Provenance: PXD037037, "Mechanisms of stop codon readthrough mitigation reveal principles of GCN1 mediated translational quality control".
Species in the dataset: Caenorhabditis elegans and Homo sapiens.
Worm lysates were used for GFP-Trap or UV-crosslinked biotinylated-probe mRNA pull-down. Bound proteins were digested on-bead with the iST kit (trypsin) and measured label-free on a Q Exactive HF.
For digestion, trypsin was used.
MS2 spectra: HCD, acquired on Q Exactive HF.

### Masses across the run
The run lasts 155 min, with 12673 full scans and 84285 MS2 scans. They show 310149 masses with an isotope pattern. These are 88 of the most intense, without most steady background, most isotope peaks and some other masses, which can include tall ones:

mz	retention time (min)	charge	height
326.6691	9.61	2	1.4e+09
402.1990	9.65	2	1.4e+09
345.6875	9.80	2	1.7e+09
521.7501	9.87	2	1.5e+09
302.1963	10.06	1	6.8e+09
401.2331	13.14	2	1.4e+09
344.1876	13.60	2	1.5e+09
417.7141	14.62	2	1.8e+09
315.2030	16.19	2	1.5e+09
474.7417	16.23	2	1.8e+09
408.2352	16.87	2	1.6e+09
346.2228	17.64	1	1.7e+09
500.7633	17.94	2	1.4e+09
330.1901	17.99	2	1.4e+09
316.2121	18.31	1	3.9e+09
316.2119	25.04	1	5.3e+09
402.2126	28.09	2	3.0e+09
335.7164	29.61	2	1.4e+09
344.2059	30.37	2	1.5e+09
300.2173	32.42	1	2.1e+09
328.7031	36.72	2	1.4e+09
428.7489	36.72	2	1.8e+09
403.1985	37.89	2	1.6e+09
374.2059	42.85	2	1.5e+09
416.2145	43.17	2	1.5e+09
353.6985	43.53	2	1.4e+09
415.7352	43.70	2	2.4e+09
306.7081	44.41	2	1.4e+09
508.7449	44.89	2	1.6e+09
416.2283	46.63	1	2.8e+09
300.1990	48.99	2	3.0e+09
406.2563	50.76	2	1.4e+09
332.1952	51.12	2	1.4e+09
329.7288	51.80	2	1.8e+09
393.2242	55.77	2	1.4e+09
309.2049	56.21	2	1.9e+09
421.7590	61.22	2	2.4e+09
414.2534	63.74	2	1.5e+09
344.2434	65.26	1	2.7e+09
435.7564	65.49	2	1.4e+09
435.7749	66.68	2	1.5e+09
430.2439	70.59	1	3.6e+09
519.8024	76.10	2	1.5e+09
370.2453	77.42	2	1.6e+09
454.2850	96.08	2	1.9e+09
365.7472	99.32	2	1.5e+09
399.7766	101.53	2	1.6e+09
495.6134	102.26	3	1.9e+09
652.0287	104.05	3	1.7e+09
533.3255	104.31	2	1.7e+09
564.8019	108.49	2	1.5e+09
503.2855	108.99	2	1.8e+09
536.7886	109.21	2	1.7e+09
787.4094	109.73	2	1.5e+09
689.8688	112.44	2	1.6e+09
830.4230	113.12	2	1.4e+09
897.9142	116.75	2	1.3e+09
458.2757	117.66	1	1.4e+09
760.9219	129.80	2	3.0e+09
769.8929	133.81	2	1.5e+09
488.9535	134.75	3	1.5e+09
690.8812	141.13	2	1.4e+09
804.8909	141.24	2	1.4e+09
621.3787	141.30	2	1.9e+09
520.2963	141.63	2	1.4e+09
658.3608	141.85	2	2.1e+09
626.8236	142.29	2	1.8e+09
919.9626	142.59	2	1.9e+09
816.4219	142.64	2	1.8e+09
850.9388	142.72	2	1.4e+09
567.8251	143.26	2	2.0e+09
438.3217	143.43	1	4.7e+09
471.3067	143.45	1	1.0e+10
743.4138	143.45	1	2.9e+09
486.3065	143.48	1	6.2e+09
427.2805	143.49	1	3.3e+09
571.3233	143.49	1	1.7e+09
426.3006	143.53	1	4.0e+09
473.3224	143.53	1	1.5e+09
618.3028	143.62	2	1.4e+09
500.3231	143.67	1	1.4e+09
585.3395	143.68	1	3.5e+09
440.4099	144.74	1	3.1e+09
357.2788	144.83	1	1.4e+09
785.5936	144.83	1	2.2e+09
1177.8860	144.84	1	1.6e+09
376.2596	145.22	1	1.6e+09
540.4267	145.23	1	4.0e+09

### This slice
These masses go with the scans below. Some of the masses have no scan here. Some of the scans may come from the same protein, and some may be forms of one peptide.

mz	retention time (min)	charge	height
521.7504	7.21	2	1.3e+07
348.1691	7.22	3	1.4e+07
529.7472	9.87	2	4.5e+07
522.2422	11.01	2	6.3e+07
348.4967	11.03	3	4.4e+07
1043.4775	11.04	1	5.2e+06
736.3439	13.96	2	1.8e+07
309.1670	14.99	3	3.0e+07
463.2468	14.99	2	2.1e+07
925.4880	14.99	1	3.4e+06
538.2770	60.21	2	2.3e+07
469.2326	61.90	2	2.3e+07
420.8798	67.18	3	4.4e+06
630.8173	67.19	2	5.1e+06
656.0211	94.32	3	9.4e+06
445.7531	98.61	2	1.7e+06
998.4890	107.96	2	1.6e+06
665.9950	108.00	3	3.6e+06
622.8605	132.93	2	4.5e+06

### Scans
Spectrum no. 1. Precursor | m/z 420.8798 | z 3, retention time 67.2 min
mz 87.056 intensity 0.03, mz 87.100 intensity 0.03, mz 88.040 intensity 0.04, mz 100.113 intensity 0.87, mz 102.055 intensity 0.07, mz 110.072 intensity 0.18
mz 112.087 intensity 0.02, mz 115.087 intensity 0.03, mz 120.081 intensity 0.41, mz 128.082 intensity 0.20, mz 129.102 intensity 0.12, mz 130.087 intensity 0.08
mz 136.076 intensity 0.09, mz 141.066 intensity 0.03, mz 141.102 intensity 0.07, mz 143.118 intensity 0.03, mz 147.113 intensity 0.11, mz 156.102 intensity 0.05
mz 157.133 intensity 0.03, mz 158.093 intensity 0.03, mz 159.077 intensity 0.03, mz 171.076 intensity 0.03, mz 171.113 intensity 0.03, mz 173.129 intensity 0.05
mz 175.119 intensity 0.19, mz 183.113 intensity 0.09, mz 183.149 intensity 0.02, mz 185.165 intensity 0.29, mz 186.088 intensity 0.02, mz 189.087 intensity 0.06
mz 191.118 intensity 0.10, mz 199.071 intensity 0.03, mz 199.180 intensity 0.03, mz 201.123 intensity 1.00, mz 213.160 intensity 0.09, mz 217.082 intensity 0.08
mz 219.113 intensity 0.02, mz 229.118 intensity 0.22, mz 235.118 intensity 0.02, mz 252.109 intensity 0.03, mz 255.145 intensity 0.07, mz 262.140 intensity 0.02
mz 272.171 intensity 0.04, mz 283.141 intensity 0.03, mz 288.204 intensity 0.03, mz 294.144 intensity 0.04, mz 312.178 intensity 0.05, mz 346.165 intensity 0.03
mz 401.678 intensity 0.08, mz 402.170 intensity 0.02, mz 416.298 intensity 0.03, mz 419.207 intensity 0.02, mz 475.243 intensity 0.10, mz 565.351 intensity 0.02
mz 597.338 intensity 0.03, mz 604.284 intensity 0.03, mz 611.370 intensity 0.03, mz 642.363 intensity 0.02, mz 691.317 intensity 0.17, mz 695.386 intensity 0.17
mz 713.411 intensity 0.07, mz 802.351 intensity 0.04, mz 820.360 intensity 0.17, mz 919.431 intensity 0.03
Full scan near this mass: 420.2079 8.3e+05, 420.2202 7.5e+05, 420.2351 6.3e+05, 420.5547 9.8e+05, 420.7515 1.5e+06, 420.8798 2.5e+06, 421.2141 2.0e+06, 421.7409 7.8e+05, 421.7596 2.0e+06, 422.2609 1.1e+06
First choice: DLLVESEYHR
Conf.: almost certain, 99%
Annotation:
mz 87.056 intensity 0.03 ?, mz 87.100 intensity 0.03 ?, mz 88.040 intensity 0.04 a1, mz 100.113 intensity 0.87 ?, mz 102.055 intensity 0.07 Imm-E, mz 110.072 intensity 0.18 Imm-H
mz 112.087 intensity 0.02 Imm-R-NH3, mz 115.087 intensity 0.03 ?, mz 120.081 intensity 0.41 ?, mz 128.082 intensity 0.20 ?, mz 129.102 intensity 0.12 ?, mz 130.087 intensity 0.08 ?
mz 136.076 intensity 0.09 Imm-Y, mz 141.066 intensity 0.03 ?, mz 141.102 intensity 0.07 ?, mz 143.118 intensity 0.03 ?, mz 147.113 intensity 0.11 ?, mz 156.102 intensity 0.05 ?
mz 157.133 intensity 0.03 ?, mz 158.093 intensity 0.03 y1-NH3, mz 159.077 intensity 0.03 ?, mz 171.076 intensity 0.03 ?, mz 171.113 intensity 0.03 ?, mz 173.129 intensity 0.05 ?
mz 175.119 intensity 0.19 y1, mz 183.113 intensity 0.09 ?, mz 183.149 intensity 0.02 ?, mz 185.165 intensity 0.29 ?, mz 186.088 intensity 0.02 ?, mz 189.087 intensity 0.06 ?
mz 191.118 intensity 0.10 ?, mz 199.071 intensity 0.03 ?, mz 199.180 intensity 0.03 ?, mz 201.123 intensity 1.00 a2, mz 213.160 intensity 0.09 ?, mz 217.082 intensity 0.08 ?
mz 219.113 intensity 0.02 ?, mz 229.118 intensity 0.22 b2, mz 235.118 intensity 0.02 ?, mz 252.109 intensity 0.03 ?, mz 255.145 intensity 0.07 ?, mz 262.140 intensity 0.02 ?
mz 272.171 intensity 0.04 ?, mz 283.141 intensity 0.03 ?, mz 288.204 intensity 0.03 ?, mz 294.144 intensity 0.04 ?, mz 312.178 intensity 0.05 y2, mz 346.165 intensity 0.03 y5(2+)
mz 401.678 intensity 0.08 y6-H2O(2+), mz 402.170 intensity 0.02 y6-NH3(2+), mz 416.298 intensity 0.03 ?, mz 419.207 intensity 0.02 ?, mz 475.243 intensity 0.10 y3, mz 565.351 intensity 0.02 ?
mz 597.338 intensity 0.03 ?, mz 604.284 intensity 0.03 y4, mz 611.370 intensity 0.03 ?, mz 642.363 intensity 0.02 ?, mz 691.317 intensity 0.17 y5, mz 695.386 intensity 0.17 ?
mz 713.411 intensity 0.07 ?, mz 802.351 intensity 0.04 y6-H2O, mz 820.360 intensity 0.17 y6, mz 919.431 intensity 0.03 y7

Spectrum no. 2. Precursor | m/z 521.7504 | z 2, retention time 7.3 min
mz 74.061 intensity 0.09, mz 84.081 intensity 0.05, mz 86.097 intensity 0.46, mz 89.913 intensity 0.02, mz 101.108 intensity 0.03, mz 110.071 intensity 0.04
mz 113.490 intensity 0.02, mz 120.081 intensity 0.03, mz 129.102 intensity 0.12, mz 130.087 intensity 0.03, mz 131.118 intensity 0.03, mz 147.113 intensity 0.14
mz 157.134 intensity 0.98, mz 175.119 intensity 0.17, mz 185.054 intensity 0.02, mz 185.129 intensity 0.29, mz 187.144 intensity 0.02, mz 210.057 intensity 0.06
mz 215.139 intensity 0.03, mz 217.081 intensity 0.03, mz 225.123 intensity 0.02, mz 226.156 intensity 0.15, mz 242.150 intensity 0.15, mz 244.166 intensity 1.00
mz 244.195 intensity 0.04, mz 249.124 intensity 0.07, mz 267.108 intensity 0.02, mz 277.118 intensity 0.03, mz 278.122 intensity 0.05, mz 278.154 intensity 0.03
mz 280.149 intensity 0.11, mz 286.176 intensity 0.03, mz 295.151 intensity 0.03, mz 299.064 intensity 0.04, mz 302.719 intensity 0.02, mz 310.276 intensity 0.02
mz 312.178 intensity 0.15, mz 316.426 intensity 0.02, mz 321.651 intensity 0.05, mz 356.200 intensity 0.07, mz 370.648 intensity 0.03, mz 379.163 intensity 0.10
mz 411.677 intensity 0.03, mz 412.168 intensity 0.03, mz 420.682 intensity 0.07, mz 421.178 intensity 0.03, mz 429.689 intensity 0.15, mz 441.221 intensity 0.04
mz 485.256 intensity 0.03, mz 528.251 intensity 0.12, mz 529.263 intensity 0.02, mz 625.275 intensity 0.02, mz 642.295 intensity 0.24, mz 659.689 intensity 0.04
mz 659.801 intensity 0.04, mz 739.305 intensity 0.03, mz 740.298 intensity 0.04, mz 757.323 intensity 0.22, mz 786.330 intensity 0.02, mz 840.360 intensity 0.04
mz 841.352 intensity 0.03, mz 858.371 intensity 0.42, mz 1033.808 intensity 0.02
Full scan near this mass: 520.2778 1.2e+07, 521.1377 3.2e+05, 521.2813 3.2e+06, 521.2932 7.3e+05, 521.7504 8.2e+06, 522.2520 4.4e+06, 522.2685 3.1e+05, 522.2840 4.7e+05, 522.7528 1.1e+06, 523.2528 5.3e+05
First choice: AITDNSEHR
Conf.: almost certain, 99%
Annotation:
mz 74.061 intensity 0.09 Imm-T, mz 84.081 intensity 0.05 ?, mz 86.097 intensity 0.46 Imm-L/I, mz 89.913 intensity 0.02 ?, mz 101.108 intensity 0.03 ?, mz 110.071 intensity 0.04 Imm-H
mz 113.490 intensity 0.02 ?, mz 120.081 intensity 0.03 ?, mz 129.102 intensity 0.12 ?, mz 130.087 intensity 0.03 ?, mz 131.118 intensity 0.03 ?, mz 147.113 intensity 0.14 ?
mz 157.134 intensity 0.98 a2, mz 175.119 intensity 0.17 y1, mz 185.054 intensity 0.02 ?, mz 185.129 intensity 0.29 b2, mz 187.144 intensity 0.02 int IT-CO, mz 210.057 intensity 0.06 ?
mz 215.139 intensity 0.03 int IT, mz 217.081 intensity 0.03 int TD, mz 225.123 intensity 0.02 ?, mz 226.156 intensity 0.15 ?, mz 242.150 intensity 0.15 ?, mz 244.166 intensity 1.00 ?
mz 244.195 intensity 0.04 ?, mz 249.124 intensity 0.07 ?, mz 267.108 intensity 0.02 int EH, mz 277.118 intensity 0.03 ?, mz 278.122 intensity 0.05 ?, mz 278.154 intensity 0.03 ?
mz 280.149 intensity 0.11 ?, mz 286.176 intensity 0.03 b3, mz 295.151 intensity 0.03 y2-NH3, mz 299.064 intensity 0.04 ?, mz 302.719 intensity 0.02 ?, mz 310.276 intensity 0.02 ?
mz 312.178 intensity 0.15 y2, mz 316.426 intensity 0.02 ?, mz 321.651 intensity 0.05 y5(2+), mz 356.200 intensity 0.07 ?, mz 370.648 intensity 0.03 y6-NH3(2+), mz 379.163 intensity 0.10 y6(2+)
mz 411.677 intensity 0.03 ?, mz 412.168 intensity 0.03 ?, mz 420.682 intensity 0.07 y7-H2O(2+), mz 421.178 intensity 0.03 y7-NH3(2+), mz 429.689 intensity 0.15 y7(2+), mz 441.221 intensity 0.04 y3
mz 485.256 intensity 0.03 ?, mz 528.251 intensity 0.12 y4, mz 529.263 intensity 0.02 ?, mz 625.275 intensity 0.02 y5-NH3, mz 642.295 intensity 0.24 y5, mz 659.689 intensity 0.04 ?
mz 659.801 intensity 0.04 ?, mz 739.305 intensity 0.03 ?, mz 740.298 intensity 0.04 y6-NH3, mz 757.323 intensity 0.22 y6, mz 786.330 intensity 0.02 ?, mz 840.360 intensity 0.04 y7-H2O
mz 841.352 intensity 0.03 ?, mz 858.371 intensity 0.42 y7, mz 1033.808 intensity 0.02 ?

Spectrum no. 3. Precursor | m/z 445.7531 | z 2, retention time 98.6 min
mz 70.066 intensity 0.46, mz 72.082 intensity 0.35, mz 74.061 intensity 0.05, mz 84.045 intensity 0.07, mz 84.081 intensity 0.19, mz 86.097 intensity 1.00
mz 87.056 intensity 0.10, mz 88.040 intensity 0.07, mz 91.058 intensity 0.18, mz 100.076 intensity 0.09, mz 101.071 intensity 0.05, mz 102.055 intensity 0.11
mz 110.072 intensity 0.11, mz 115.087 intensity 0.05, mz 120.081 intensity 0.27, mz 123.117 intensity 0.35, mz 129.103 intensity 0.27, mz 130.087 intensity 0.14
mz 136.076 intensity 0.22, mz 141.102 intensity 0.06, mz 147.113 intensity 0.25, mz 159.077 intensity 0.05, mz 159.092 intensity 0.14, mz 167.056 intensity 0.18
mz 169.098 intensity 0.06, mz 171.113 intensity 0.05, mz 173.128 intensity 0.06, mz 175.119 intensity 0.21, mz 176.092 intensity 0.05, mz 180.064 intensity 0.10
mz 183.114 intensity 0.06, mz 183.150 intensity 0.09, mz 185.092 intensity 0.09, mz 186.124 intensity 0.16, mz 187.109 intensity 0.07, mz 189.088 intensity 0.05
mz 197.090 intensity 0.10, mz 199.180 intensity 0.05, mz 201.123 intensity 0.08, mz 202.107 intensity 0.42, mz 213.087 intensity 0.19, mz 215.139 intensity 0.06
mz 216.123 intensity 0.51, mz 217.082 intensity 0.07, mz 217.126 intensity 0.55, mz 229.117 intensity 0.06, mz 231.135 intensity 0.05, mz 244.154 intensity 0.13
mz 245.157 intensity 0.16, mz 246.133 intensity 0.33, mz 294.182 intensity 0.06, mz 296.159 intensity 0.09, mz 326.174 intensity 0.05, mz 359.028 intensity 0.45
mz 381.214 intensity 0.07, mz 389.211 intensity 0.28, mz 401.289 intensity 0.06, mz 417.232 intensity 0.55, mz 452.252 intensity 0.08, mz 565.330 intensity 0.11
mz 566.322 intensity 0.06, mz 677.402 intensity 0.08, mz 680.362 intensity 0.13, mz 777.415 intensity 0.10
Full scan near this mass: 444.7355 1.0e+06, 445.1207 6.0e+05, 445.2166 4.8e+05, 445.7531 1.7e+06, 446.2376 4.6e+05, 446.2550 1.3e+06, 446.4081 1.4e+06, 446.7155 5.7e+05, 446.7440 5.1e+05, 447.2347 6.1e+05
First choice: LPDIASFK
Conf.: almost certain, 99%
Annotation:
mz 70.066 intensity 0.46 Imm-P, mz 72.082 intensity 0.35 ?, mz 74.061 intensity 0.05 ?, mz 84.045 intensity 0.07 ?, mz 84.081 intensity 0.19 Imm-K-NH3, mz 86.097 intensity 1.00 Imm-L/I
mz 87.056 intensity 0.10 ?, mz 88.040 intensity 0.07 Imm-D, mz 91.058 intensity 0.18 ?, mz 100.076 intensity 0.09 ?, mz 101.071 intensity 0.05 ?, mz 102.055 intensity 0.11 ?
mz 110.072 intensity 0.11 ?, mz 115.087 intensity 0.05 ?, mz 120.081 intensity 0.27 Imm-F, mz 123.117 intensity 0.35 ?, mz 129.103 intensity 0.27 y1-H2O, mz 130.087 intensity 0.14 y1-NH3
mz 136.076 intensity 0.22 ?, mz 141.102 intensity 0.06 ?, mz 147.113 intensity 0.25 y1, mz 159.077 intensity 0.05 ?, mz 159.092 intensity 0.14 ?, mz 167.056 intensity 0.18 ?
mz 169.098 intensity 0.06 ?, mz 171.113 intensity 0.05 ?, mz 173.128 intensity 0.06 ?, mz 175.119 intensity 0.21 ?, mz 176.092 intensity 0.05 ?, mz 180.064 intensity 0.10 ?
mz 183.114 intensity 0.06 ?, mz 183.150 intensity 0.09 a2, mz 185.092 intensity 0.09 ?, mz 186.124 intensity 0.16 ?, mz 187.109 intensity 0.07 ?, mz 189.088 intensity 0.05 ?
mz 197.090 intensity 0.10 ?, mz 199.180 intensity 0.05 ?, mz 201.123 intensity 0.08 ?, mz 202.107 intensity 0.42 ?, mz 213.087 intensity 0.19 ?, mz 215.139 intensity 0.06 ?
mz 216.123 intensity 0.51 ?, mz 217.082 intensity 0.07 ?, mz 217.126 intensity 0.55 ?, mz 229.117 intensity 0.06 ?, mz 231.135 intensity 0.05 ?, mz 244.154 intensity 0.13 ?
mz 245.157 intensity 0.16 ?, mz 246.133 intensity 0.33 ?, mz 294.182 intensity 0.06 y2, mz 296.159 intensity 0.09 ?, mz 326.174 intensity 0.05 b3, mz 359.028 intensity 0.45 ?
mz 381.214 intensity 0.07 y3, mz 389.211 intensity 0.28 y7(2+), mz 401.289 intensity 0.06 ?, mz 417.232 intensity 0.55 ?, mz 452.252 intensity 0.08 y4, mz 565.330 intensity 0.11 y5
mz 566.322 intensity 0.06 ?, mz 677.402 intensity 0.08 ?, mz 680.362 intensity 0.13 y6, mz 777.415 intensity 0.10 y7

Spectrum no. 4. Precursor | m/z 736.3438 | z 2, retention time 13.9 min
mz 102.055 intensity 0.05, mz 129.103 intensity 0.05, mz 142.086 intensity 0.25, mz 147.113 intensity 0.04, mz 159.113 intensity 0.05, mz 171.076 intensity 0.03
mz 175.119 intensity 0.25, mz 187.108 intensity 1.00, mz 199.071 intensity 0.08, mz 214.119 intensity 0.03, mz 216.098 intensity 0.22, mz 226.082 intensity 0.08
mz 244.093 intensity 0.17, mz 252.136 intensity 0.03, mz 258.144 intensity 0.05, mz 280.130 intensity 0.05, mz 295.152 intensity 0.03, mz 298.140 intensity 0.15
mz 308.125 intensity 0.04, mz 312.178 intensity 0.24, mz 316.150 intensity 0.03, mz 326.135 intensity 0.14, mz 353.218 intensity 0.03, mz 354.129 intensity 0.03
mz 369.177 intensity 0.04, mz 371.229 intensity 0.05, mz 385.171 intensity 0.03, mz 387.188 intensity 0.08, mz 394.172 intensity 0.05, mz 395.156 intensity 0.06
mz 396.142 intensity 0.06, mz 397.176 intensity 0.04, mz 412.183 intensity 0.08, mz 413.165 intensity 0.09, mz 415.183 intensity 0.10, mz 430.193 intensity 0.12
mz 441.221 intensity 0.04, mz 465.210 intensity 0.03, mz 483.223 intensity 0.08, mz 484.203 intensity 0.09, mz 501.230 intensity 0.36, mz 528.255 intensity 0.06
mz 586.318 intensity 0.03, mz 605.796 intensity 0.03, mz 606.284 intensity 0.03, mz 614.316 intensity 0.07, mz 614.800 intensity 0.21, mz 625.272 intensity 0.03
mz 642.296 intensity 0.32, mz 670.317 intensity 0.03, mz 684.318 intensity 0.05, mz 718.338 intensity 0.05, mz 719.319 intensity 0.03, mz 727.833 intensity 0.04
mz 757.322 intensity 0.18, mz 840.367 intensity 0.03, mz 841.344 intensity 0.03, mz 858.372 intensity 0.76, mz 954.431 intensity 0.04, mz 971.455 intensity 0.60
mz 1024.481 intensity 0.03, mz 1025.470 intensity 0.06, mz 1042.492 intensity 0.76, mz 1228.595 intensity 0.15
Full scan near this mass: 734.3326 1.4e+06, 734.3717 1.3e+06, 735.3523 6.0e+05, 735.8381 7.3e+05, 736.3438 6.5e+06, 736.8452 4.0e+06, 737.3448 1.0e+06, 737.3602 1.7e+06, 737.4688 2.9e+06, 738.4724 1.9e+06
Against scan 2, the neutral mass is about 429.19 Da heavier. The peaks in common include that scan's y1, y2, y3, y4, y5, y6 and y7. Shifted by that mass: scan 2's b2 to 614.316 (b5 here).
First choice: NEK[+58.0055]AITDNSEHR
Conf.: more likely than not, 75%
Annotation:
mz 102.055 intensity 0.05 Imm-E, mz 129.103 intensity 0.05 ?, mz 142.086 intensity 0.25 ?, mz 147.113 intensity 0.04 ?, mz 159.113 intensity 0.05 ?, mz 171.076 intensity 0.03 ?
mz 175.119 intensity 0.25 y1, mz 187.108 intensity 1.00 ?, mz 199.071 intensity 0.08 ?, mz 214.119 intensity 0.03 ?, mz 216.098 intensity 0.22 a2, mz 226.082 intensity 0.08 b2-H2O
mz 244.093 intensity 0.17 b2, mz 252.136 intensity 0.03 ?, mz 258.144 intensity 0.05 int K[+58.0055]A, mz 280.130 intensity 0.05 ?, mz 295.152 intensity 0.03 y2-NH3, mz 298.140 intensity 0.15 int EK[+58.0055]-H2O
mz 308.125 intensity 0.04 ?, mz 312.178 intensity 0.24 y2, mz 316.150 intensity 0.03 int EK[+58.0055], mz 326.135 intensity 0.14 ?, mz 353.218 intensity 0.03 ?, mz 354.129 intensity 0.03 ?
mz 369.177 intensity 0.04 int EK[+58.0055]A-H2O, mz 371.229 intensity 0.05 int K[+58.0055]AI, mz 385.171 intensity 0.03 ?, mz 387.188 intensity 0.08 int EK[+58.0055]A, mz 394.172 intensity 0.05 ?, mz 395.156 intensity 0.06 ?
mz 396.142 intensity 0.06 ?, mz 397.176 intensity 0.04 ?, mz 412.183 intensity 0.08 b3-H2O, mz 413.165 intensity 0.09 b3-NH3, mz 415.183 intensity 0.10 ?, mz 430.193 intensity 0.12 b3
mz 441.221 intensity 0.04 y3, mz 465.210 intensity 0.03 ?, mz 483.223 intensity 0.08 b4-H2O, mz 484.203 intensity 0.09 b4-NH3, mz 501.230 intensity 0.36 b4, mz 528.255 intensity 0.06 y4
mz 586.318 intensity 0.03 a5, mz 605.796 intensity 0.03 y10-H2O(2+), mz 606.284 intensity 0.03 y10-NH3(2+), mz 614.316 intensity 0.07 b5, mz 614.800 intensity 0.21 y10(2+), mz 625.272 intensity 0.03 y5-NH3
mz 642.296 intensity 0.32 y5, mz 670.317 intensity 0.03 y11-H2O(2+), mz 684.318 intensity 0.05 ?, mz 718.338 intensity 0.05 ?, mz 719.319 intensity 0.03 ?, mz 727.833 intensity 0.04 precursor-NH3(2+)
mz 757.322 intensity 0.18 y6, mz 840.367 intensity 0.03 y7-H2O, mz 841.344 intensity 0.03 y7-NH3, mz 858.372 intensity 0.76 y7, mz 954.431 intensity 0.04 y8-NH3, mz 971.455 intensity 0.60 y8
mz 1024.481 intensity 0.03 y9-H2O, mz 1025.470 intensity 0.06 y9-NH3, mz 1042.492 intensity 0.76 y9, mz 1228.595 intensity 0.15 y10

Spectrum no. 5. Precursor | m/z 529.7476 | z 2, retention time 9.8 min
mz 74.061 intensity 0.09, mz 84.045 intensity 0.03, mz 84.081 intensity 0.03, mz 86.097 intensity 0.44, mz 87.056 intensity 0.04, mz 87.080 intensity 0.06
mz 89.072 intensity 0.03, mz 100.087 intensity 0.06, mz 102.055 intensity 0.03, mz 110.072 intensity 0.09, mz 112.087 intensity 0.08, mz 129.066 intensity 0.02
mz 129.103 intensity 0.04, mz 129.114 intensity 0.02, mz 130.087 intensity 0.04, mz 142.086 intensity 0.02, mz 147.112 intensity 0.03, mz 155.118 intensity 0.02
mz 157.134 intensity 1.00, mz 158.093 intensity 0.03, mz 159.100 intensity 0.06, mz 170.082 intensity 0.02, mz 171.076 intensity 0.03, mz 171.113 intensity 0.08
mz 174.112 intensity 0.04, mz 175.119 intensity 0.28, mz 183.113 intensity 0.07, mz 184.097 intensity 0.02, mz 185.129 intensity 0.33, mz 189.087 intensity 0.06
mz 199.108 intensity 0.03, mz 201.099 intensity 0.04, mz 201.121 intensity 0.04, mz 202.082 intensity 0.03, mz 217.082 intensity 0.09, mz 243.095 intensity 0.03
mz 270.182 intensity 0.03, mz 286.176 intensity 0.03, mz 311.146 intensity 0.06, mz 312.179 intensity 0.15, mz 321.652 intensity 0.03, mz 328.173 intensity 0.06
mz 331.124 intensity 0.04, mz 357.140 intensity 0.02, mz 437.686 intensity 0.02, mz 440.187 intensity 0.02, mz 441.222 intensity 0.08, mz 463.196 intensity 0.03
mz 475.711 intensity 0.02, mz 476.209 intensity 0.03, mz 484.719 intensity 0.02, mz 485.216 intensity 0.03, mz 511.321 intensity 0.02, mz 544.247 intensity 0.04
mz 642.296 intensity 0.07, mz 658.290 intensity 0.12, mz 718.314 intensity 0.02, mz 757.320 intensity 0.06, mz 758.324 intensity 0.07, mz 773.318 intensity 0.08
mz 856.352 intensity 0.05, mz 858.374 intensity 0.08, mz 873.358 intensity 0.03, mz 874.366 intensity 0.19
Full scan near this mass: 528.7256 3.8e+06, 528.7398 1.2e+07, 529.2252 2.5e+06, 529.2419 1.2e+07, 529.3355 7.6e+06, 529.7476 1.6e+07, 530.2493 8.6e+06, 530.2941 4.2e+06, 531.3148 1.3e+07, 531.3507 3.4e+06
Against scan 2, the neutral mass is about 15.99 Da heavier. The peaks in common include that scan's b2, b3 and y1. Moved by the same mass: scan 2's y2 to 328.173, y4 to 544.247, y5 to 658.290, y6 to 773.318, y7 to 874.366.
First choice: AITDNSEH[+15.9949]R
Conf.: more likely than not, 70%
Annotation:
mz 74.061 intensity 0.09 Imm-T, mz 84.045 intensity 0.03 Imm-E-H2O, mz 84.081 intensity 0.03 ?, mz 86.097 intensity 0.44 Imm-L/I, mz 87.056 intensity 0.04 Imm-N, mz 87.080 intensity 0.06 ?
mz 89.072 intensity 0.03 ?, mz 100.087 intensity 0.06 ?, mz 102.055 intensity 0.03 Imm-E, mz 110.072 intensity 0.09 Imm-H, mz 112.087 intensity 0.08 Imm-R-NH3, mz 129.066 intensity 0.02 ?
mz 129.103 intensity 0.04 ?, mz 129.114 intensity 0.02 Imm-R, mz 130.087 intensity 0.04 ?, mz 142.086 intensity 0.02 ?, mz 147.112 intensity 0.03 ?, mz 155.118 intensity 0.02 ?
mz 157.134 intensity 1.00 a2, mz 158.093 intensity 0.03 y1-NH3, mz 159.100 intensity 0.06 ?, mz 170.082 intensity 0.02 ?, mz 171.076 intensity 0.03 ?, mz 171.113 intensity 0.08 ?
mz 174.112 intensity 0.04 ?, mz 175.119 intensity 0.28 y1, mz 183.113 intensity 0.07 ?, mz 184.097 intensity 0.02 ?, mz 185.129 intensity 0.33 b2, mz 189.087 intensity 0.06 int TD-CO
mz 199.108 intensity 0.03 ?, mz 201.099 intensity 0.04 ?, mz 201.121 intensity 0.04 ?, mz 202.082 intensity 0.03 int NS, mz 217.082 intensity 0.09 int TD, mz 243.095 intensity 0.03 ?
mz 270.182 intensity 0.03 ?, mz 286.176 intensity 0.03 b3, mz 311.146 intensity 0.06 y2-NH3, mz 312.179 intensity 0.15 ?, mz 321.652 intensity 0.03 ?, mz 328.173 intensity 0.06 y2
mz 331.124 intensity 0.04 int TDN, mz 357.140 intensity 0.02 ?, mz 437.686 intensity 0.02 y7(2+), mz 440.187 intensity 0.02 y3-NH3, mz 441.222 intensity 0.08 ?, mz 463.196 intensity 0.03 ?
mz 475.711 intensity 0.02 ?, mz 476.209 intensity 0.03 ?, mz 484.719 intensity 0.02 ?, mz 485.216 intensity 0.03 ?, mz 511.321 intensity 0.02 ?, mz 544.247 intensity 0.04 y4
mz 642.296 intensity 0.07 ?, mz 658.290 intensity 0.12 y5, mz 718.314 intensity 0.02 ?, mz 757.320 intensity 0.06 ?, mz 758.324 intensity 0.07 ?, mz 773.318 intensity 0.08 y6
mz 856.352 intensity 0.05 y7-H2O, mz 858.374 intensity 0.08 ?, mz 873.358 intensity 0.03 ?, mz 874.366 intensity 0.19 y7

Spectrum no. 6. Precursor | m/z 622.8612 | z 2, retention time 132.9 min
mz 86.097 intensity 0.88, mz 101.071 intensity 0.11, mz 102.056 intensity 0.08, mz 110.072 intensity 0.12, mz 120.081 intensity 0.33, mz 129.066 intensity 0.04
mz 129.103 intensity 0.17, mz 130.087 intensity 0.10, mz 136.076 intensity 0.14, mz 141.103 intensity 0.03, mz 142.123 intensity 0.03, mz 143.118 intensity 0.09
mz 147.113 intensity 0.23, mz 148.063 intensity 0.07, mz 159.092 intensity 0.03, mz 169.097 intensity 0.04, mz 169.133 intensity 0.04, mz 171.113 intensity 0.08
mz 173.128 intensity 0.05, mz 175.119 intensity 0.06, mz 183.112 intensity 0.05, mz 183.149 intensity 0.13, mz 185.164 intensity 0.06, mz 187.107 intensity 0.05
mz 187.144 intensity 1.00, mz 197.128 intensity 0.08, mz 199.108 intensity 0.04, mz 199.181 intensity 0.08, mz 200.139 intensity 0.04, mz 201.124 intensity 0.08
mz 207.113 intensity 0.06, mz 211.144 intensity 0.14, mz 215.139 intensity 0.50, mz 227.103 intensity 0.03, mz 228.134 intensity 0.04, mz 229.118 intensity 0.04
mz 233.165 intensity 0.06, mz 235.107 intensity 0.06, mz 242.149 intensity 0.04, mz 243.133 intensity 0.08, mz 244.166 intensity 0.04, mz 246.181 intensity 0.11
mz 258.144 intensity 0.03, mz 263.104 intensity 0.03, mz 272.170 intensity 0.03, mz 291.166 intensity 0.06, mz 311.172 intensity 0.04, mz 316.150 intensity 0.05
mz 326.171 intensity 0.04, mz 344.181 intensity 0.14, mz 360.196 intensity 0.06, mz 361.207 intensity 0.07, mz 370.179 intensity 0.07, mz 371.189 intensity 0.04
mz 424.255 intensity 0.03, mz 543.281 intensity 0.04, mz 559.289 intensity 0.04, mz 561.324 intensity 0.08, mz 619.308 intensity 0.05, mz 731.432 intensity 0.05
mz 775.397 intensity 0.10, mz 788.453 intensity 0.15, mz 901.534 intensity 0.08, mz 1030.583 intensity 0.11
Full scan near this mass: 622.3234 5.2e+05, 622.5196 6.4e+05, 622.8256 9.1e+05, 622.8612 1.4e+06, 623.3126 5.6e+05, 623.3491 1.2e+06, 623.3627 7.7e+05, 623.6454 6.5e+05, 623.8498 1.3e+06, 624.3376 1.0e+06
First choice: TIEIGGITVDVK
Conf.: almost certain, 99%
Annotation:
mz 86.097 intensity 0.88 Imm-L/I, mz 101.071 intensity 0.11 ?, mz 102.056 intensity 0.08 Imm-E, mz 110.072 intensity 0.12 ?, mz 120.081 intensity 0.33 ?, mz 129.066 intensity 0.04 ?
mz 129.103 intensity 0.17 y1-H2O, mz 130.087 intensity 0.10 y1-NH3, mz 136.076 intensity 0.14 ?, mz 141.103 intensity 0.03 ?, mz 142.123 intensity 0.03 ?, mz 143.118 intensity 0.09 int IG-CO
mz 147.113 intensity 0.23 y1, mz 148.063 intensity 0.07 ?, mz 159.092 intensity 0.03 ?, mz 169.097 intensity 0.04 ?, mz 169.133 intensity 0.04 ?, mz 171.113 intensity 0.08 int IG
mz 173.128 intensity 0.05 int TV-CO, mz 175.119 intensity 0.06 ?, mz 183.112 intensity 0.05 int TV-H2O, mz 183.149 intensity 0.13 ?, mz 185.164 intensity 0.06 ?, mz 187.107 intensity 0.05 ?
mz 187.144 intensity 1.00 a2, mz 197.128 intensity 0.08 b2-H2O, mz 199.108 intensity 0.04 ?, mz 199.181 intensity 0.08 ?, mz 200.139 intensity 0.04 ?, mz 201.124 intensity 0.08 int TV
mz 207.113 intensity 0.06 ?, mz 211.144 intensity 0.14 ?, mz 215.139 intensity 0.50 b2, mz 227.103 intensity 0.03 ?, mz 228.134 intensity 0.04 int IGG, mz 229.118 intensity 0.04 ?
mz 233.165 intensity 0.06 ?, mz 235.107 intensity 0.06 ?, mz 242.149 intensity 0.04 ?, mz 243.133 intensity 0.08 int IE, mz 244.166 intensity 0.04 ?, mz 246.181 intensity 0.11 y2
mz 258.144 intensity 0.03 ?, mz 263.104 intensity 0.03 ?, mz 272.170 intensity 0.03 ?, mz 291.166 intensity 0.06 ?, mz 311.172 intensity 0.04 ?, mz 316.150 intensity 0.05 int TVD
mz 326.171 intensity 0.04 b3-H2O, mz 344.181 intensity 0.14 b3, mz 360.196 intensity 0.06 ?, mz 361.207 intensity 0.07 y3, mz 370.179 intensity 0.07 ?, mz 371.189 intensity 0.04 ?
mz 424.255 intensity 0.03 ?, mz 543.281 intensity 0.04 ?, mz 559.289 intensity 0.04 ?, mz 561.324 intensity 0.08 y5, mz 619.308 intensity 0.05 ?, mz 731.432 intensity 0.05 y7
mz 775.397 intensity 0.10 ?, mz 788.453 intensity 0.15 y8, mz 901.534 intensity 0.08 y9, mz 1030.583 intensity 0.11 y10

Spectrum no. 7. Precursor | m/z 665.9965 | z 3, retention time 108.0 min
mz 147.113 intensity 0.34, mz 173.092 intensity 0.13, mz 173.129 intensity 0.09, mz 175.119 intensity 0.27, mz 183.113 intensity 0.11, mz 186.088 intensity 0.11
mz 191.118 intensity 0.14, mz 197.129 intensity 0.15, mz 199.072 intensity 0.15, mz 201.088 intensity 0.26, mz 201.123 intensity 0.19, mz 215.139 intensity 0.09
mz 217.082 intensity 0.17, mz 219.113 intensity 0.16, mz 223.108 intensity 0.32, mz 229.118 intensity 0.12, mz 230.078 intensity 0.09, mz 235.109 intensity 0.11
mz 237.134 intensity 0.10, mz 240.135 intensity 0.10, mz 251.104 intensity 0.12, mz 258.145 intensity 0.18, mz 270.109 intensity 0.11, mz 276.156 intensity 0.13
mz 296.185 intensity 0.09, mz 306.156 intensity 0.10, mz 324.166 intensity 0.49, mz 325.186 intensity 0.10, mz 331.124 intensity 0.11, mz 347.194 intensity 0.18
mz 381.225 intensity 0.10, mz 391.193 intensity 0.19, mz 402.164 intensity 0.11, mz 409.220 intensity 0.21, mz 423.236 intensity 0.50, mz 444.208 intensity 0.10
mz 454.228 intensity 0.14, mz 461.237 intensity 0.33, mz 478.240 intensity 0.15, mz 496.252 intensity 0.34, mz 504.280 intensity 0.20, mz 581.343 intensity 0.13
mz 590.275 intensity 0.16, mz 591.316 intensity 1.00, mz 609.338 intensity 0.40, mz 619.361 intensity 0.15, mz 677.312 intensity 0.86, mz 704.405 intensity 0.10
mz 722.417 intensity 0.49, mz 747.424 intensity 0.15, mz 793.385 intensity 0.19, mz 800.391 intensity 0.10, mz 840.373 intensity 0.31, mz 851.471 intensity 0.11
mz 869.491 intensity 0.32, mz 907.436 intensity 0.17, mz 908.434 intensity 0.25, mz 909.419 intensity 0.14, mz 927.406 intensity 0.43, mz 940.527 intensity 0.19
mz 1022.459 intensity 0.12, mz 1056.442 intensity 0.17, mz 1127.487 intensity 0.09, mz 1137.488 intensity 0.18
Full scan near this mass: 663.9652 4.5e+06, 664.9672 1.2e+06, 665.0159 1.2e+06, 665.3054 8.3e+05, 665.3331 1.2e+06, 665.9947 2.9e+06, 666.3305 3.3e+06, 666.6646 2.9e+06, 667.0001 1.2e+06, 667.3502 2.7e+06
First choice: SALHSILFAESYSENAEK
Conf.: almost certain, 98%
Annotation:
mz 147.113 intensity 0.34 y1, mz 173.092 intensity 0.13 int AE-CO, mz 173.129 intensity 0.09 int SI-CO, mz 175.119 intensity 0.27 ?, mz 183.113 intensity 0.11 int SI-H2O, mz 186.088 intensity 0.11 int NA
mz 191.118 intensity 0.14 int FA-CO, mz 197.129 intensity 0.15 ?, mz 199.072 intensity 0.15 int ES-H2O, mz 201.088 intensity 0.26 int AE, mz 201.123 intensity 0.19 int SI, mz 215.139 intensity 0.09 ?
mz 217.082 intensity 0.17 int ES, mz 219.113 intensity 0.16 int FA, mz 223.108 intensity 0.32 int SY-CO, mz 229.118 intensity 0.12 ?, mz 230.078 intensity 0.09 ?, mz 235.109 intensity 0.11 ?
mz 237.134 intensity 0.10 ?, mz 240.135 intensity 0.10 ?, mz 251.104 intensity 0.12 int SY, mz 258.145 intensity 0.18 y2-H2O, mz 270.109 intensity 0.11 ?, mz 276.156 intensity 0.13 y2
mz 296.185 intensity 0.09 ?, mz 306.156 intensity 0.10 ?, mz 324.166 intensity 0.49 ?, mz 325.186 intensity 0.10 ?, mz 331.124 intensity 0.11 int SEN, mz 347.194 intensity 0.18 y3
mz 381.225 intensity 0.10 a4, mz 391.193 intensity 0.19 ?, mz 402.164 intensity 0.11 int SENA, mz 409.220 intensity 0.21 b4, mz 423.236 intensity 0.50 ?, mz 444.208 intensity 0.10 y4-NH3
mz 454.228 intensity 0.14 ?, mz 461.237 intensity 0.33 y4, mz 478.240 intensity 0.15 b5-H2O, mz 496.252 intensity 0.34 b5, mz 504.280 intensity 0.20 ?, mz 581.343 intensity 0.13 a6
mz 590.275 intensity 0.16 y5, mz 591.316 intensity 1.00 ?, mz 609.338 intensity 0.40 b6, mz 619.361 intensity 0.15 ?, mz 677.312 intensity 0.86 y6, mz 704.405 intensity 0.10 b7-H2O
mz 722.417 intensity 0.49 b7, mz 747.424 intensity 0.15 ?, mz 793.385 intensity 0.19 ?, mz 800.391 intensity 0.10 ?, mz 840.373 intensity 0.31 y7, mz 851.471 intensity 0.11 b8-H2O
mz 869.491 intensity 0.32 b8, mz 907.436 intensity 0.17 ?, mz 908.434 intensity 0.25 ?, mz 909.419 intensity 0.14 ?, mz 927.406 intensity 0.43 y8, mz 940.527 intensity 0.19 b9
mz 1022.459 intensity 0.12 ?, mz 1056.442 intensity 0.17 y9, mz 1127.487 intensity 0.09 y10, mz 1137.488 intensity 0.18 ?

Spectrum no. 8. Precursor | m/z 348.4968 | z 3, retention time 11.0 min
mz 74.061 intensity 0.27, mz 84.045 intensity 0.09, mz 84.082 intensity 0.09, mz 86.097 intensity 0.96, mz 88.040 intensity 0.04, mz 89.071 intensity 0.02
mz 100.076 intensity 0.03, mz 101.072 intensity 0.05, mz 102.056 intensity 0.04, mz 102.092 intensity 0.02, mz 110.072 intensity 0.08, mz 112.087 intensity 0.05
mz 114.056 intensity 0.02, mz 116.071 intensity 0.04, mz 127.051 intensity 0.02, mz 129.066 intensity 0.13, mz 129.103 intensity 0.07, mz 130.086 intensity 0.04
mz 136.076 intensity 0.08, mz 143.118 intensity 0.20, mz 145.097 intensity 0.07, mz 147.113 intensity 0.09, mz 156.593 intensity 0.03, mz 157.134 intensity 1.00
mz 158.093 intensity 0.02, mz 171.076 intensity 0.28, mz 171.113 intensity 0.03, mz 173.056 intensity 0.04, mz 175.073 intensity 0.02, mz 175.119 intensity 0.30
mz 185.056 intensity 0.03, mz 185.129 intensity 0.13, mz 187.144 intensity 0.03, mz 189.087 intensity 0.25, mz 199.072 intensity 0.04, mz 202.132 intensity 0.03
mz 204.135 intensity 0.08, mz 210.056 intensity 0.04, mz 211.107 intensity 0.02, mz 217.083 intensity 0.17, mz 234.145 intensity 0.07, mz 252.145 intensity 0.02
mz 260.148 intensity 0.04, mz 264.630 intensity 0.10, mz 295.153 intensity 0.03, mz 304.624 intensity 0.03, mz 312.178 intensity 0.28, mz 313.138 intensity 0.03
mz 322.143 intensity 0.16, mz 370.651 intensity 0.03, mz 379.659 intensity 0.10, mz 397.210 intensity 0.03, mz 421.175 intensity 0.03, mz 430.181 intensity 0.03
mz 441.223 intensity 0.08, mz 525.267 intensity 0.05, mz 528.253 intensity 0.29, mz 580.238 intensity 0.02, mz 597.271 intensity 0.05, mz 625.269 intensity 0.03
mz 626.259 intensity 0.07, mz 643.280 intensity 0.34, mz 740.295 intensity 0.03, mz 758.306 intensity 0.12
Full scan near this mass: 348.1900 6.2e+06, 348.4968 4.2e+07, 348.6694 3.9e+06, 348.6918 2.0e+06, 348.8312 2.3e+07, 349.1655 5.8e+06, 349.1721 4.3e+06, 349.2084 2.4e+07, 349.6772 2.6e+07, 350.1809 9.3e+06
Against scan 2, this peptide measures about 0.98 Da heavier. Recurring here: that scan's b2, y1, y2, y3 and y4. Moved by the same mass, divided by the ion's charge: scan 2's y5 to 643.280, y5(2+) to 322.143, y6 to 758.306, y6(2+) to 379.659, y7(2+) to 430.181.
First choice: AITDN[+0.9840]SEHR
Conf.: almost certain, 99%
Annotation:
mz 74.061 intensity 0.27 Imm-T, mz 84.045 intensity 0.09 Imm-E-H2O, mz 84.082 intensity 0.09 ?, mz 86.097 intensity 0.96 Imm-L/I, mz 88.040 intensity 0.04 Imm-D, mz 89.071 intensity 0.02 ?
mz 100.076 intensity 0.03 ?, mz 101.072 intensity 0.05 ?, mz 102.056 intensity 0.04 Imm-E, mz 102.092 intensity 0.02 ?, mz 110.072 intensity 0.08 Imm-H, mz 112.087 intensity 0.05 Imm-R-NH3
mz 114.056 intensity 0.02 ?, mz 116.071 intensity 0.04 ?, mz 127.051 intensity 0.02 ?, mz 129.066 intensity 0.13 ?, mz 129.103 intensity 0.07 ?, mz 130.086 intensity 0.04 ?
mz 136.076 intensity 0.08 ?, mz 143.118 intensity 0.20 ?, mz 145.097 intensity 0.07 ?, mz 147.113 intensity 0.09 ?, mz 156.593 intensity 0.03 y2(2+), mz 157.134 intensity 1.00 a2
mz 158.093 intensity 0.02 y1-NH3, mz 171.076 intensity 0.28 ?, mz 171.113 intensity 0.03 ?, mz 173.056 intensity 0.04 ?, mz 175.073 intensity 0.02 ?, mz 175.119 intensity 0.30 y1
mz 185.056 intensity 0.03 ?, mz 185.129 intensity 0.13 b2, mz 187.144 intensity 0.03 ?, mz 189.087 intensity 0.25 int TD-CO, mz 199.072 intensity 0.04 int TD-H2O, mz 202.132 intensity 0.03 ?
mz 204.135 intensity 0.08 ?, mz 210.056 intensity 0.04 ?, mz 211.107 intensity 0.02 ?, mz 217.083 intensity 0.17 int TD, mz 234.145 intensity 0.07 ?, mz 252.145 intensity 0.02 ?
mz 260.148 intensity 0.04 ?, mz 264.630 intensity 0.10 y4(2+), mz 295.153 intensity 0.03 y2-NH3, mz 304.624 intensity 0.03 ?, mz 312.178 intensity 0.28 y2, mz 313.138 intensity 0.03 y5-H2O(2+)
mz 322.143 intensity 0.16 y5(2+), mz 370.651 intensity 0.03 y6-H2O(2+), mz 379.659 intensity 0.10 y6(2+), mz 397.210 intensity 0.03 ?, mz 421.175 intensity 0.03 y7-H2O(2+), mz 430.181 intensity 0.03 y7(2+)
mz 441.223 intensity 0.08 y3, mz 525.267 intensity 0.05 ?, mz 528.253 intensity 0.29 y4, mz 580.238 intensity 0.02 ?, mz 597.271 intensity 0.05 ?, mz 625.269 intensity 0.03 y5-H2O
mz 626.259 intensity 0.07 y5-NH3, mz 643.280 intensity 0.34 y5, mz 740.295 intensity 0.03 y6-H2O, mz 758.306 intensity 0.12 y6

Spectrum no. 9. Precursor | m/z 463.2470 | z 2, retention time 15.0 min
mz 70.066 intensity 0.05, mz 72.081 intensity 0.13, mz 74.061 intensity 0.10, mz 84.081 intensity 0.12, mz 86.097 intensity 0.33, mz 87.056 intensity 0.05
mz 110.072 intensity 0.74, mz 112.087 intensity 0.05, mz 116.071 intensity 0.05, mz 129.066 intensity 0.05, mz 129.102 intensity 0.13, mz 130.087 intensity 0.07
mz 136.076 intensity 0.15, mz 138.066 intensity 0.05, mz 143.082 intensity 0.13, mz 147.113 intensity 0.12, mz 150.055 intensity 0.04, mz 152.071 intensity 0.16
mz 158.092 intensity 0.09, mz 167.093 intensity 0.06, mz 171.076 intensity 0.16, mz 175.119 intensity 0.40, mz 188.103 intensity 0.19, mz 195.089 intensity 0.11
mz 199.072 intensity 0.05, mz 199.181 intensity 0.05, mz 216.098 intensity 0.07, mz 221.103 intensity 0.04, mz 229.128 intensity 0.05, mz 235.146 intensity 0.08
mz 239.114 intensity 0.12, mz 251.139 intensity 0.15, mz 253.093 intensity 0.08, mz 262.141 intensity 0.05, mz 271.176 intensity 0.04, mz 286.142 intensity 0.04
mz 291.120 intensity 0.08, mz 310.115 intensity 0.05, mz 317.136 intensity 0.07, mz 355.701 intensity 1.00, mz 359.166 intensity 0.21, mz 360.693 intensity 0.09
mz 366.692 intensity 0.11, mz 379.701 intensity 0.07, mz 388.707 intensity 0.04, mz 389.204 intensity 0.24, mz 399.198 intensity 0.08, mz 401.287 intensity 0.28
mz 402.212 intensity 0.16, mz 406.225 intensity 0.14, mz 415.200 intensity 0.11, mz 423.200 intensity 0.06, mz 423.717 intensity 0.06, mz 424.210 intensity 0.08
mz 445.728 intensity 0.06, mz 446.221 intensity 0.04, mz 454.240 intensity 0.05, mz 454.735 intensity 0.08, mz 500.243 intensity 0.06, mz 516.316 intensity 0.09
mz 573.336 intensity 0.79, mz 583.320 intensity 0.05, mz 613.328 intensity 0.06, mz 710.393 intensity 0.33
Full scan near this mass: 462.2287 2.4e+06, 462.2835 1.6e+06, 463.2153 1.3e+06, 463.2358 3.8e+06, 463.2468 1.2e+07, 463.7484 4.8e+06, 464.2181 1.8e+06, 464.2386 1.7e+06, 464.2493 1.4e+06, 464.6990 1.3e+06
First choice: NTHGDIIR
Conf.: almost certain, 99%
Annotation:
mz 70.066 intensity 0.05 ?, mz 72.081 intensity 0.13 ?, mz 74.061 intensity 0.10 Imm-T, mz 84.081 intensity 0.12 ?, mz 86.097 intensity 0.33 Imm-L/I, mz 87.056 intensity 0.05 a1
mz 110.072 intensity 0.74 Imm-H, mz 112.087 intensity 0.05 Imm-R-NH3, mz 116.071 intensity 0.05 ?, mz 129.066 intensity 0.05 ?, mz 129.102 intensity 0.13 ?, mz 130.087 intensity 0.07 ?
mz 136.076 intensity 0.15 ?, mz 138.066 intensity 0.05 ?, mz 143.082 intensity 0.13 ?, mz 147.113 intensity 0.12 ?, mz 150.055 intensity 0.04 ?, mz 152.071 intensity 0.16 ?
mz 158.092 intensity 0.09 y1-NH3, mz 167.093 intensity 0.06 int HG-CO, mz 171.076 intensity 0.16 ?, mz 175.119 intensity 0.40 y1, mz 188.103 intensity 0.19 a2, mz 195.089 intensity 0.11 int HG
mz 199.072 intensity 0.05 b2-NH3, mz 199.181 intensity 0.05 ?, mz 216.098 intensity 0.07 b2, mz 221.103 intensity 0.04 int TH-H2O, mz 229.128 intensity 0.05 ?, mz 235.146 intensity 0.08 ?
mz 239.114 intensity 0.12 int TH, mz 251.139 intensity 0.15 ?, mz 253.093 intensity 0.08 ?, mz 262.141 intensity 0.05 ?, mz 271.176 intensity 0.04 y2-NH3, mz 286.142 intensity 0.04 int GDI
mz 291.120 intensity 0.08 ?, mz 310.115 intensity 0.05 int HGD, mz 317.136 intensity 0.07 ?, mz 355.701 intensity 1.00 y6(2+), mz 359.166 intensity 0.21 ?, mz 360.693 intensity 0.09 ?
mz 366.692 intensity 0.11 ?, mz 379.701 intensity 0.07 ?, mz 388.707 intensity 0.04 ?, mz 389.204 intensity 0.24 ?, mz 399.198 intensity 0.08 ?, mz 401.287 intensity 0.28 y3
mz 402.212 intensity 0.16 ?, mz 406.225 intensity 0.14 y7(2+), mz 415.200 intensity 0.11 ?, mz 423.200 intensity 0.06 int HGDI, mz 423.717 intensity 0.06 ?, mz 424.210 intensity 0.08 ?
mz 445.728 intensity 0.06 ?, mz 446.221 intensity 0.04 ?, mz 454.240 intensity 0.05 precursor-H2O(2+), mz 454.735 intensity 0.08 precursor-NH3(2+), mz 500.243 intensity 0.06 ?, mz 516.316 intensity 0.09 y4
mz 573.336 intensity 0.79 y5, mz 583.320 intensity 0.05 ?, mz 613.328 intensity 0.06 ?, mz 710.393 intensity 0.33 y6

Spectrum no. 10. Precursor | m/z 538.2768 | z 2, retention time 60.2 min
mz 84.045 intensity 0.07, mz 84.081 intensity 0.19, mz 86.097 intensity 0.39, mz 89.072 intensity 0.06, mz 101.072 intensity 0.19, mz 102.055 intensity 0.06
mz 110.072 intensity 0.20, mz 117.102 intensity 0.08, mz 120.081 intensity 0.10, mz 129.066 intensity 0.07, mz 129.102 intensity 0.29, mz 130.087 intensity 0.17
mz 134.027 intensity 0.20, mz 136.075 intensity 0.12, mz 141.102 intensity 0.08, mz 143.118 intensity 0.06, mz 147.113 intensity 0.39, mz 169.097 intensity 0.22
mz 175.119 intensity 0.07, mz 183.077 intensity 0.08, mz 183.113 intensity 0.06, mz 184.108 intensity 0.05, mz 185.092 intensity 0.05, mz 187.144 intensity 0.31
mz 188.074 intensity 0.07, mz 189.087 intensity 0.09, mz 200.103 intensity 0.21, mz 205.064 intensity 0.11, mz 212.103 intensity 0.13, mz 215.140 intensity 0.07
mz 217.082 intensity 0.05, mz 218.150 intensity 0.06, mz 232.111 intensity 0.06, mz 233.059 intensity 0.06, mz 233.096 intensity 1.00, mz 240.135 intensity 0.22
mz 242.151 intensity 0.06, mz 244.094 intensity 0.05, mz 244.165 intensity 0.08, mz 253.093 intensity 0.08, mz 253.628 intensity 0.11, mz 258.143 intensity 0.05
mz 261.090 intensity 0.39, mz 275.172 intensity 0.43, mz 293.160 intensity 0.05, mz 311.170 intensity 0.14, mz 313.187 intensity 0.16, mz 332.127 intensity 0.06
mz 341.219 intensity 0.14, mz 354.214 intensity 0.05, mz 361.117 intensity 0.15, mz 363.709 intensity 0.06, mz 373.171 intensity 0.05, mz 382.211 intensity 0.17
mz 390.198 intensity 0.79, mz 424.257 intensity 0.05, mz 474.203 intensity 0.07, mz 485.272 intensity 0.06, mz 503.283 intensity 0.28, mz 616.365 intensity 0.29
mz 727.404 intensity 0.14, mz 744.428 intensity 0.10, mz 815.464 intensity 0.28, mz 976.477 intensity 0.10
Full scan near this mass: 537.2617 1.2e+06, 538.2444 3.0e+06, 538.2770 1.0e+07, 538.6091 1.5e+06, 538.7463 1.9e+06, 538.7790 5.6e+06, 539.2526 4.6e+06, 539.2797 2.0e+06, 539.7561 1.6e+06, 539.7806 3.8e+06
First choice: no reliable match

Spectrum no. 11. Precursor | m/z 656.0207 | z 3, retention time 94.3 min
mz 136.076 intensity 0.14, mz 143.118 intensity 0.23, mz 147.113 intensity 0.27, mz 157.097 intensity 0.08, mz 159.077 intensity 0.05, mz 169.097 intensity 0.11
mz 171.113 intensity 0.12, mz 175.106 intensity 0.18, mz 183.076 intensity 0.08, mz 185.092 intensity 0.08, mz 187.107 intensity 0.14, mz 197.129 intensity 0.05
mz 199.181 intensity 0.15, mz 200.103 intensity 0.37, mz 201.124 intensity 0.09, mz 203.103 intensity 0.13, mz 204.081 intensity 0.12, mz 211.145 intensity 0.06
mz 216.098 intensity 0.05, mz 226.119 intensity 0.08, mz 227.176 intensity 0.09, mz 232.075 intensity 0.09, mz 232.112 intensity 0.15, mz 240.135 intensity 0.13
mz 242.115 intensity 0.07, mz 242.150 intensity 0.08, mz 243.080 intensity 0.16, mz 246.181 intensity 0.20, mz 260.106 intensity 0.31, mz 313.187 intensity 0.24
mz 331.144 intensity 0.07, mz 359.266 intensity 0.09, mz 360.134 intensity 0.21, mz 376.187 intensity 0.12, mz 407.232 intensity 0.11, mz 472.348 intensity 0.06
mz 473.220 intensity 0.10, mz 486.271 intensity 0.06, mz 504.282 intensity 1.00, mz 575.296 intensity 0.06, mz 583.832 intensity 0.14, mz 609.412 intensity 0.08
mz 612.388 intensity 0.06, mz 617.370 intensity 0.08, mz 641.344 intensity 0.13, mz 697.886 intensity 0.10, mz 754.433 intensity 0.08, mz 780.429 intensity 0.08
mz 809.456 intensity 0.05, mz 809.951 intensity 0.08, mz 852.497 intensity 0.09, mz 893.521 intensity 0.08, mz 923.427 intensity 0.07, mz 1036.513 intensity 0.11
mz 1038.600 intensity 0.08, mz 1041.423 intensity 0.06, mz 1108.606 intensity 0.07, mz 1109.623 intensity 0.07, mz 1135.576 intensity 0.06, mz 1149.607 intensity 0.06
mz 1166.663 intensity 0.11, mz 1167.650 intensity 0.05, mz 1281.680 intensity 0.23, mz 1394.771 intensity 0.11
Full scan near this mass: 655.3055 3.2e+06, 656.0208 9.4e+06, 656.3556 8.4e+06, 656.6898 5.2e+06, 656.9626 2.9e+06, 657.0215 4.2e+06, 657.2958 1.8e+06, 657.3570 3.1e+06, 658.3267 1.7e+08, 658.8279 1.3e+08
First choice: VC[+57.0215]AQLIDGAK[+58.0055]NEHLIVK
Conf.: more likely than not, 75%
Annotation:
mz 136.076 intensity 0.14 ?, mz 143.118 intensity 0.23 ?, mz 147.113 intensity 0.27 y1, mz 157.097 intensity 0.08 ?, mz 159.077 intensity 0.05 ?, mz 169.097 intensity 0.11 ?
mz 171.113 intensity 0.12 ?, mz 175.106 intensity 0.18 ?, mz 183.076 intensity 0.08 ?, mz 185.092 intensity 0.08 ?, mz 187.107 intensity 0.14 ?, mz 197.129 intensity 0.05 ?
mz 199.181 intensity 0.15 ?, mz 200.103 intensity 0.37 ?, mz 201.124 intensity 0.09 ?, mz 203.103 intensity 0.13 ?, mz 204.081 intensity 0.12 ?, mz 211.145 intensity 0.06 ?
mz 216.098 intensity 0.05 ?, mz 226.119 intensity 0.08 ?, mz 227.176 intensity 0.09 ?, mz 232.075 intensity 0.09 ?, mz 232.112 intensity 0.15 a2, mz 240.135 intensity 0.13 ?
mz 242.115 intensity 0.07 ?, mz 242.150 intensity 0.08 ?, mz 243.080 intensity 0.16 ?, mz 246.181 intensity 0.20 y2, mz 260.106 intensity 0.31 b2, mz 313.187 intensity 0.24 int AQL
mz 331.144 intensity 0.07 b3, mz 359.266 intensity 0.09 y3, mz 360.134 intensity 0.21 int C[+57.0215]AQ, mz 376.187 intensity 0.12 ?, mz 407.232 intensity 0.11 ?, mz 472.348 intensity 0.06 y4
mz 473.220 intensity 0.10 int C[+57.0215]AQL, mz 486.271 intensity 0.06 ?, mz 504.282 intensity 1.00 ?, mz 575.296 intensity 0.06 ?, mz 583.832 intensity 0.14 y10(2+), mz 609.412 intensity 0.08 y5
mz 612.388 intensity 0.06 ?, mz 617.370 intensity 0.08 ?, mz 641.344 intensity 0.13 y11(2+), mz 697.886 intensity 0.10 y12(2+), mz 754.433 intensity 0.08 y13(2+), mz 780.429 intensity 0.08 ?
mz 809.456 intensity 0.05 y14-H2O(2+), mz 809.951 intensity 0.08 y14-NH3(2+), mz 852.497 intensity 0.09 y7, mz 893.521 intensity 0.08 ?, mz 923.427 intensity 0.07 ?, mz 1036.513 intensity 0.11 ?
mz 1038.600 intensity 0.08 y8, mz 1041.423 intensity 0.06 ?, mz 1108.606 intensity 0.07 ?, mz 1109.623 intensity 0.07 y9, mz 1135.576 intensity 0.06 ?, mz 1149.607 intensity 0.06 ?
mz 1166.663 intensity 0.11 y10, mz 1167.650 intensity 0.05 ?, mz 1281.680 intensity 0.23 y11, mz 1394.771 intensity 0.11 y12

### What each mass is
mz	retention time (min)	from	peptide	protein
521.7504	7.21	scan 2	AITDNSEHR	rps-20
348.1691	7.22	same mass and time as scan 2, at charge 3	AITDNSEHR	rps-20
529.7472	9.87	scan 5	AITDNSEH[+15.9949]R (uncertain)	rps-20, if the peptide is right
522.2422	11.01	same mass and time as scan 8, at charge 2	AITDN[+0.9840]SEHR	rps-20
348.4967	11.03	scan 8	AITDN[+0.9840]SEHR	rps-20
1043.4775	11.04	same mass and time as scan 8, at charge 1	AITDN[+0.9840]SEHR	rps-20
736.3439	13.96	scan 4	NEK[+58.0055]AITDNSEHR (uncertain)	rps-20, if the peptide is right
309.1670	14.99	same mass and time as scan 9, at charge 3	NTHGDIIR	oatr-1
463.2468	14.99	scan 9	NTHGDIIR	oatr-1
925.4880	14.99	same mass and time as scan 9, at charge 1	NTHGDIIR	oatr-1
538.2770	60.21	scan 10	unassigned	-
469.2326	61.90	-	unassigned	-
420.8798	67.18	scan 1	DLLVESEYHR	ugt-41
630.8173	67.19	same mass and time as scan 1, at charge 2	DLLVESEYHR	ugt-41
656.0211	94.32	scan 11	VC[+57.0215]AQLIDGAK[+58.0055]NEHLIVK (uncertain)	rps-20, if the peptide is right
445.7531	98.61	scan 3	LPDIASFK	cubn-1
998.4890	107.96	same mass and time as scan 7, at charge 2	SALHSILFAESYSENAEK	ugt-41
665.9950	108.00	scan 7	SALHSILFAESYSENAEK	ugt-41
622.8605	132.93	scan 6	TIEIGGITVDVK	ugt-41

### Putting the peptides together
- Scans 1, 6 and 7: 3 peptides of glucuronosyltransferase (ugt-41, O16922). These scans cover residues 236-245, 267-278 and 428-445 of its 527 residues.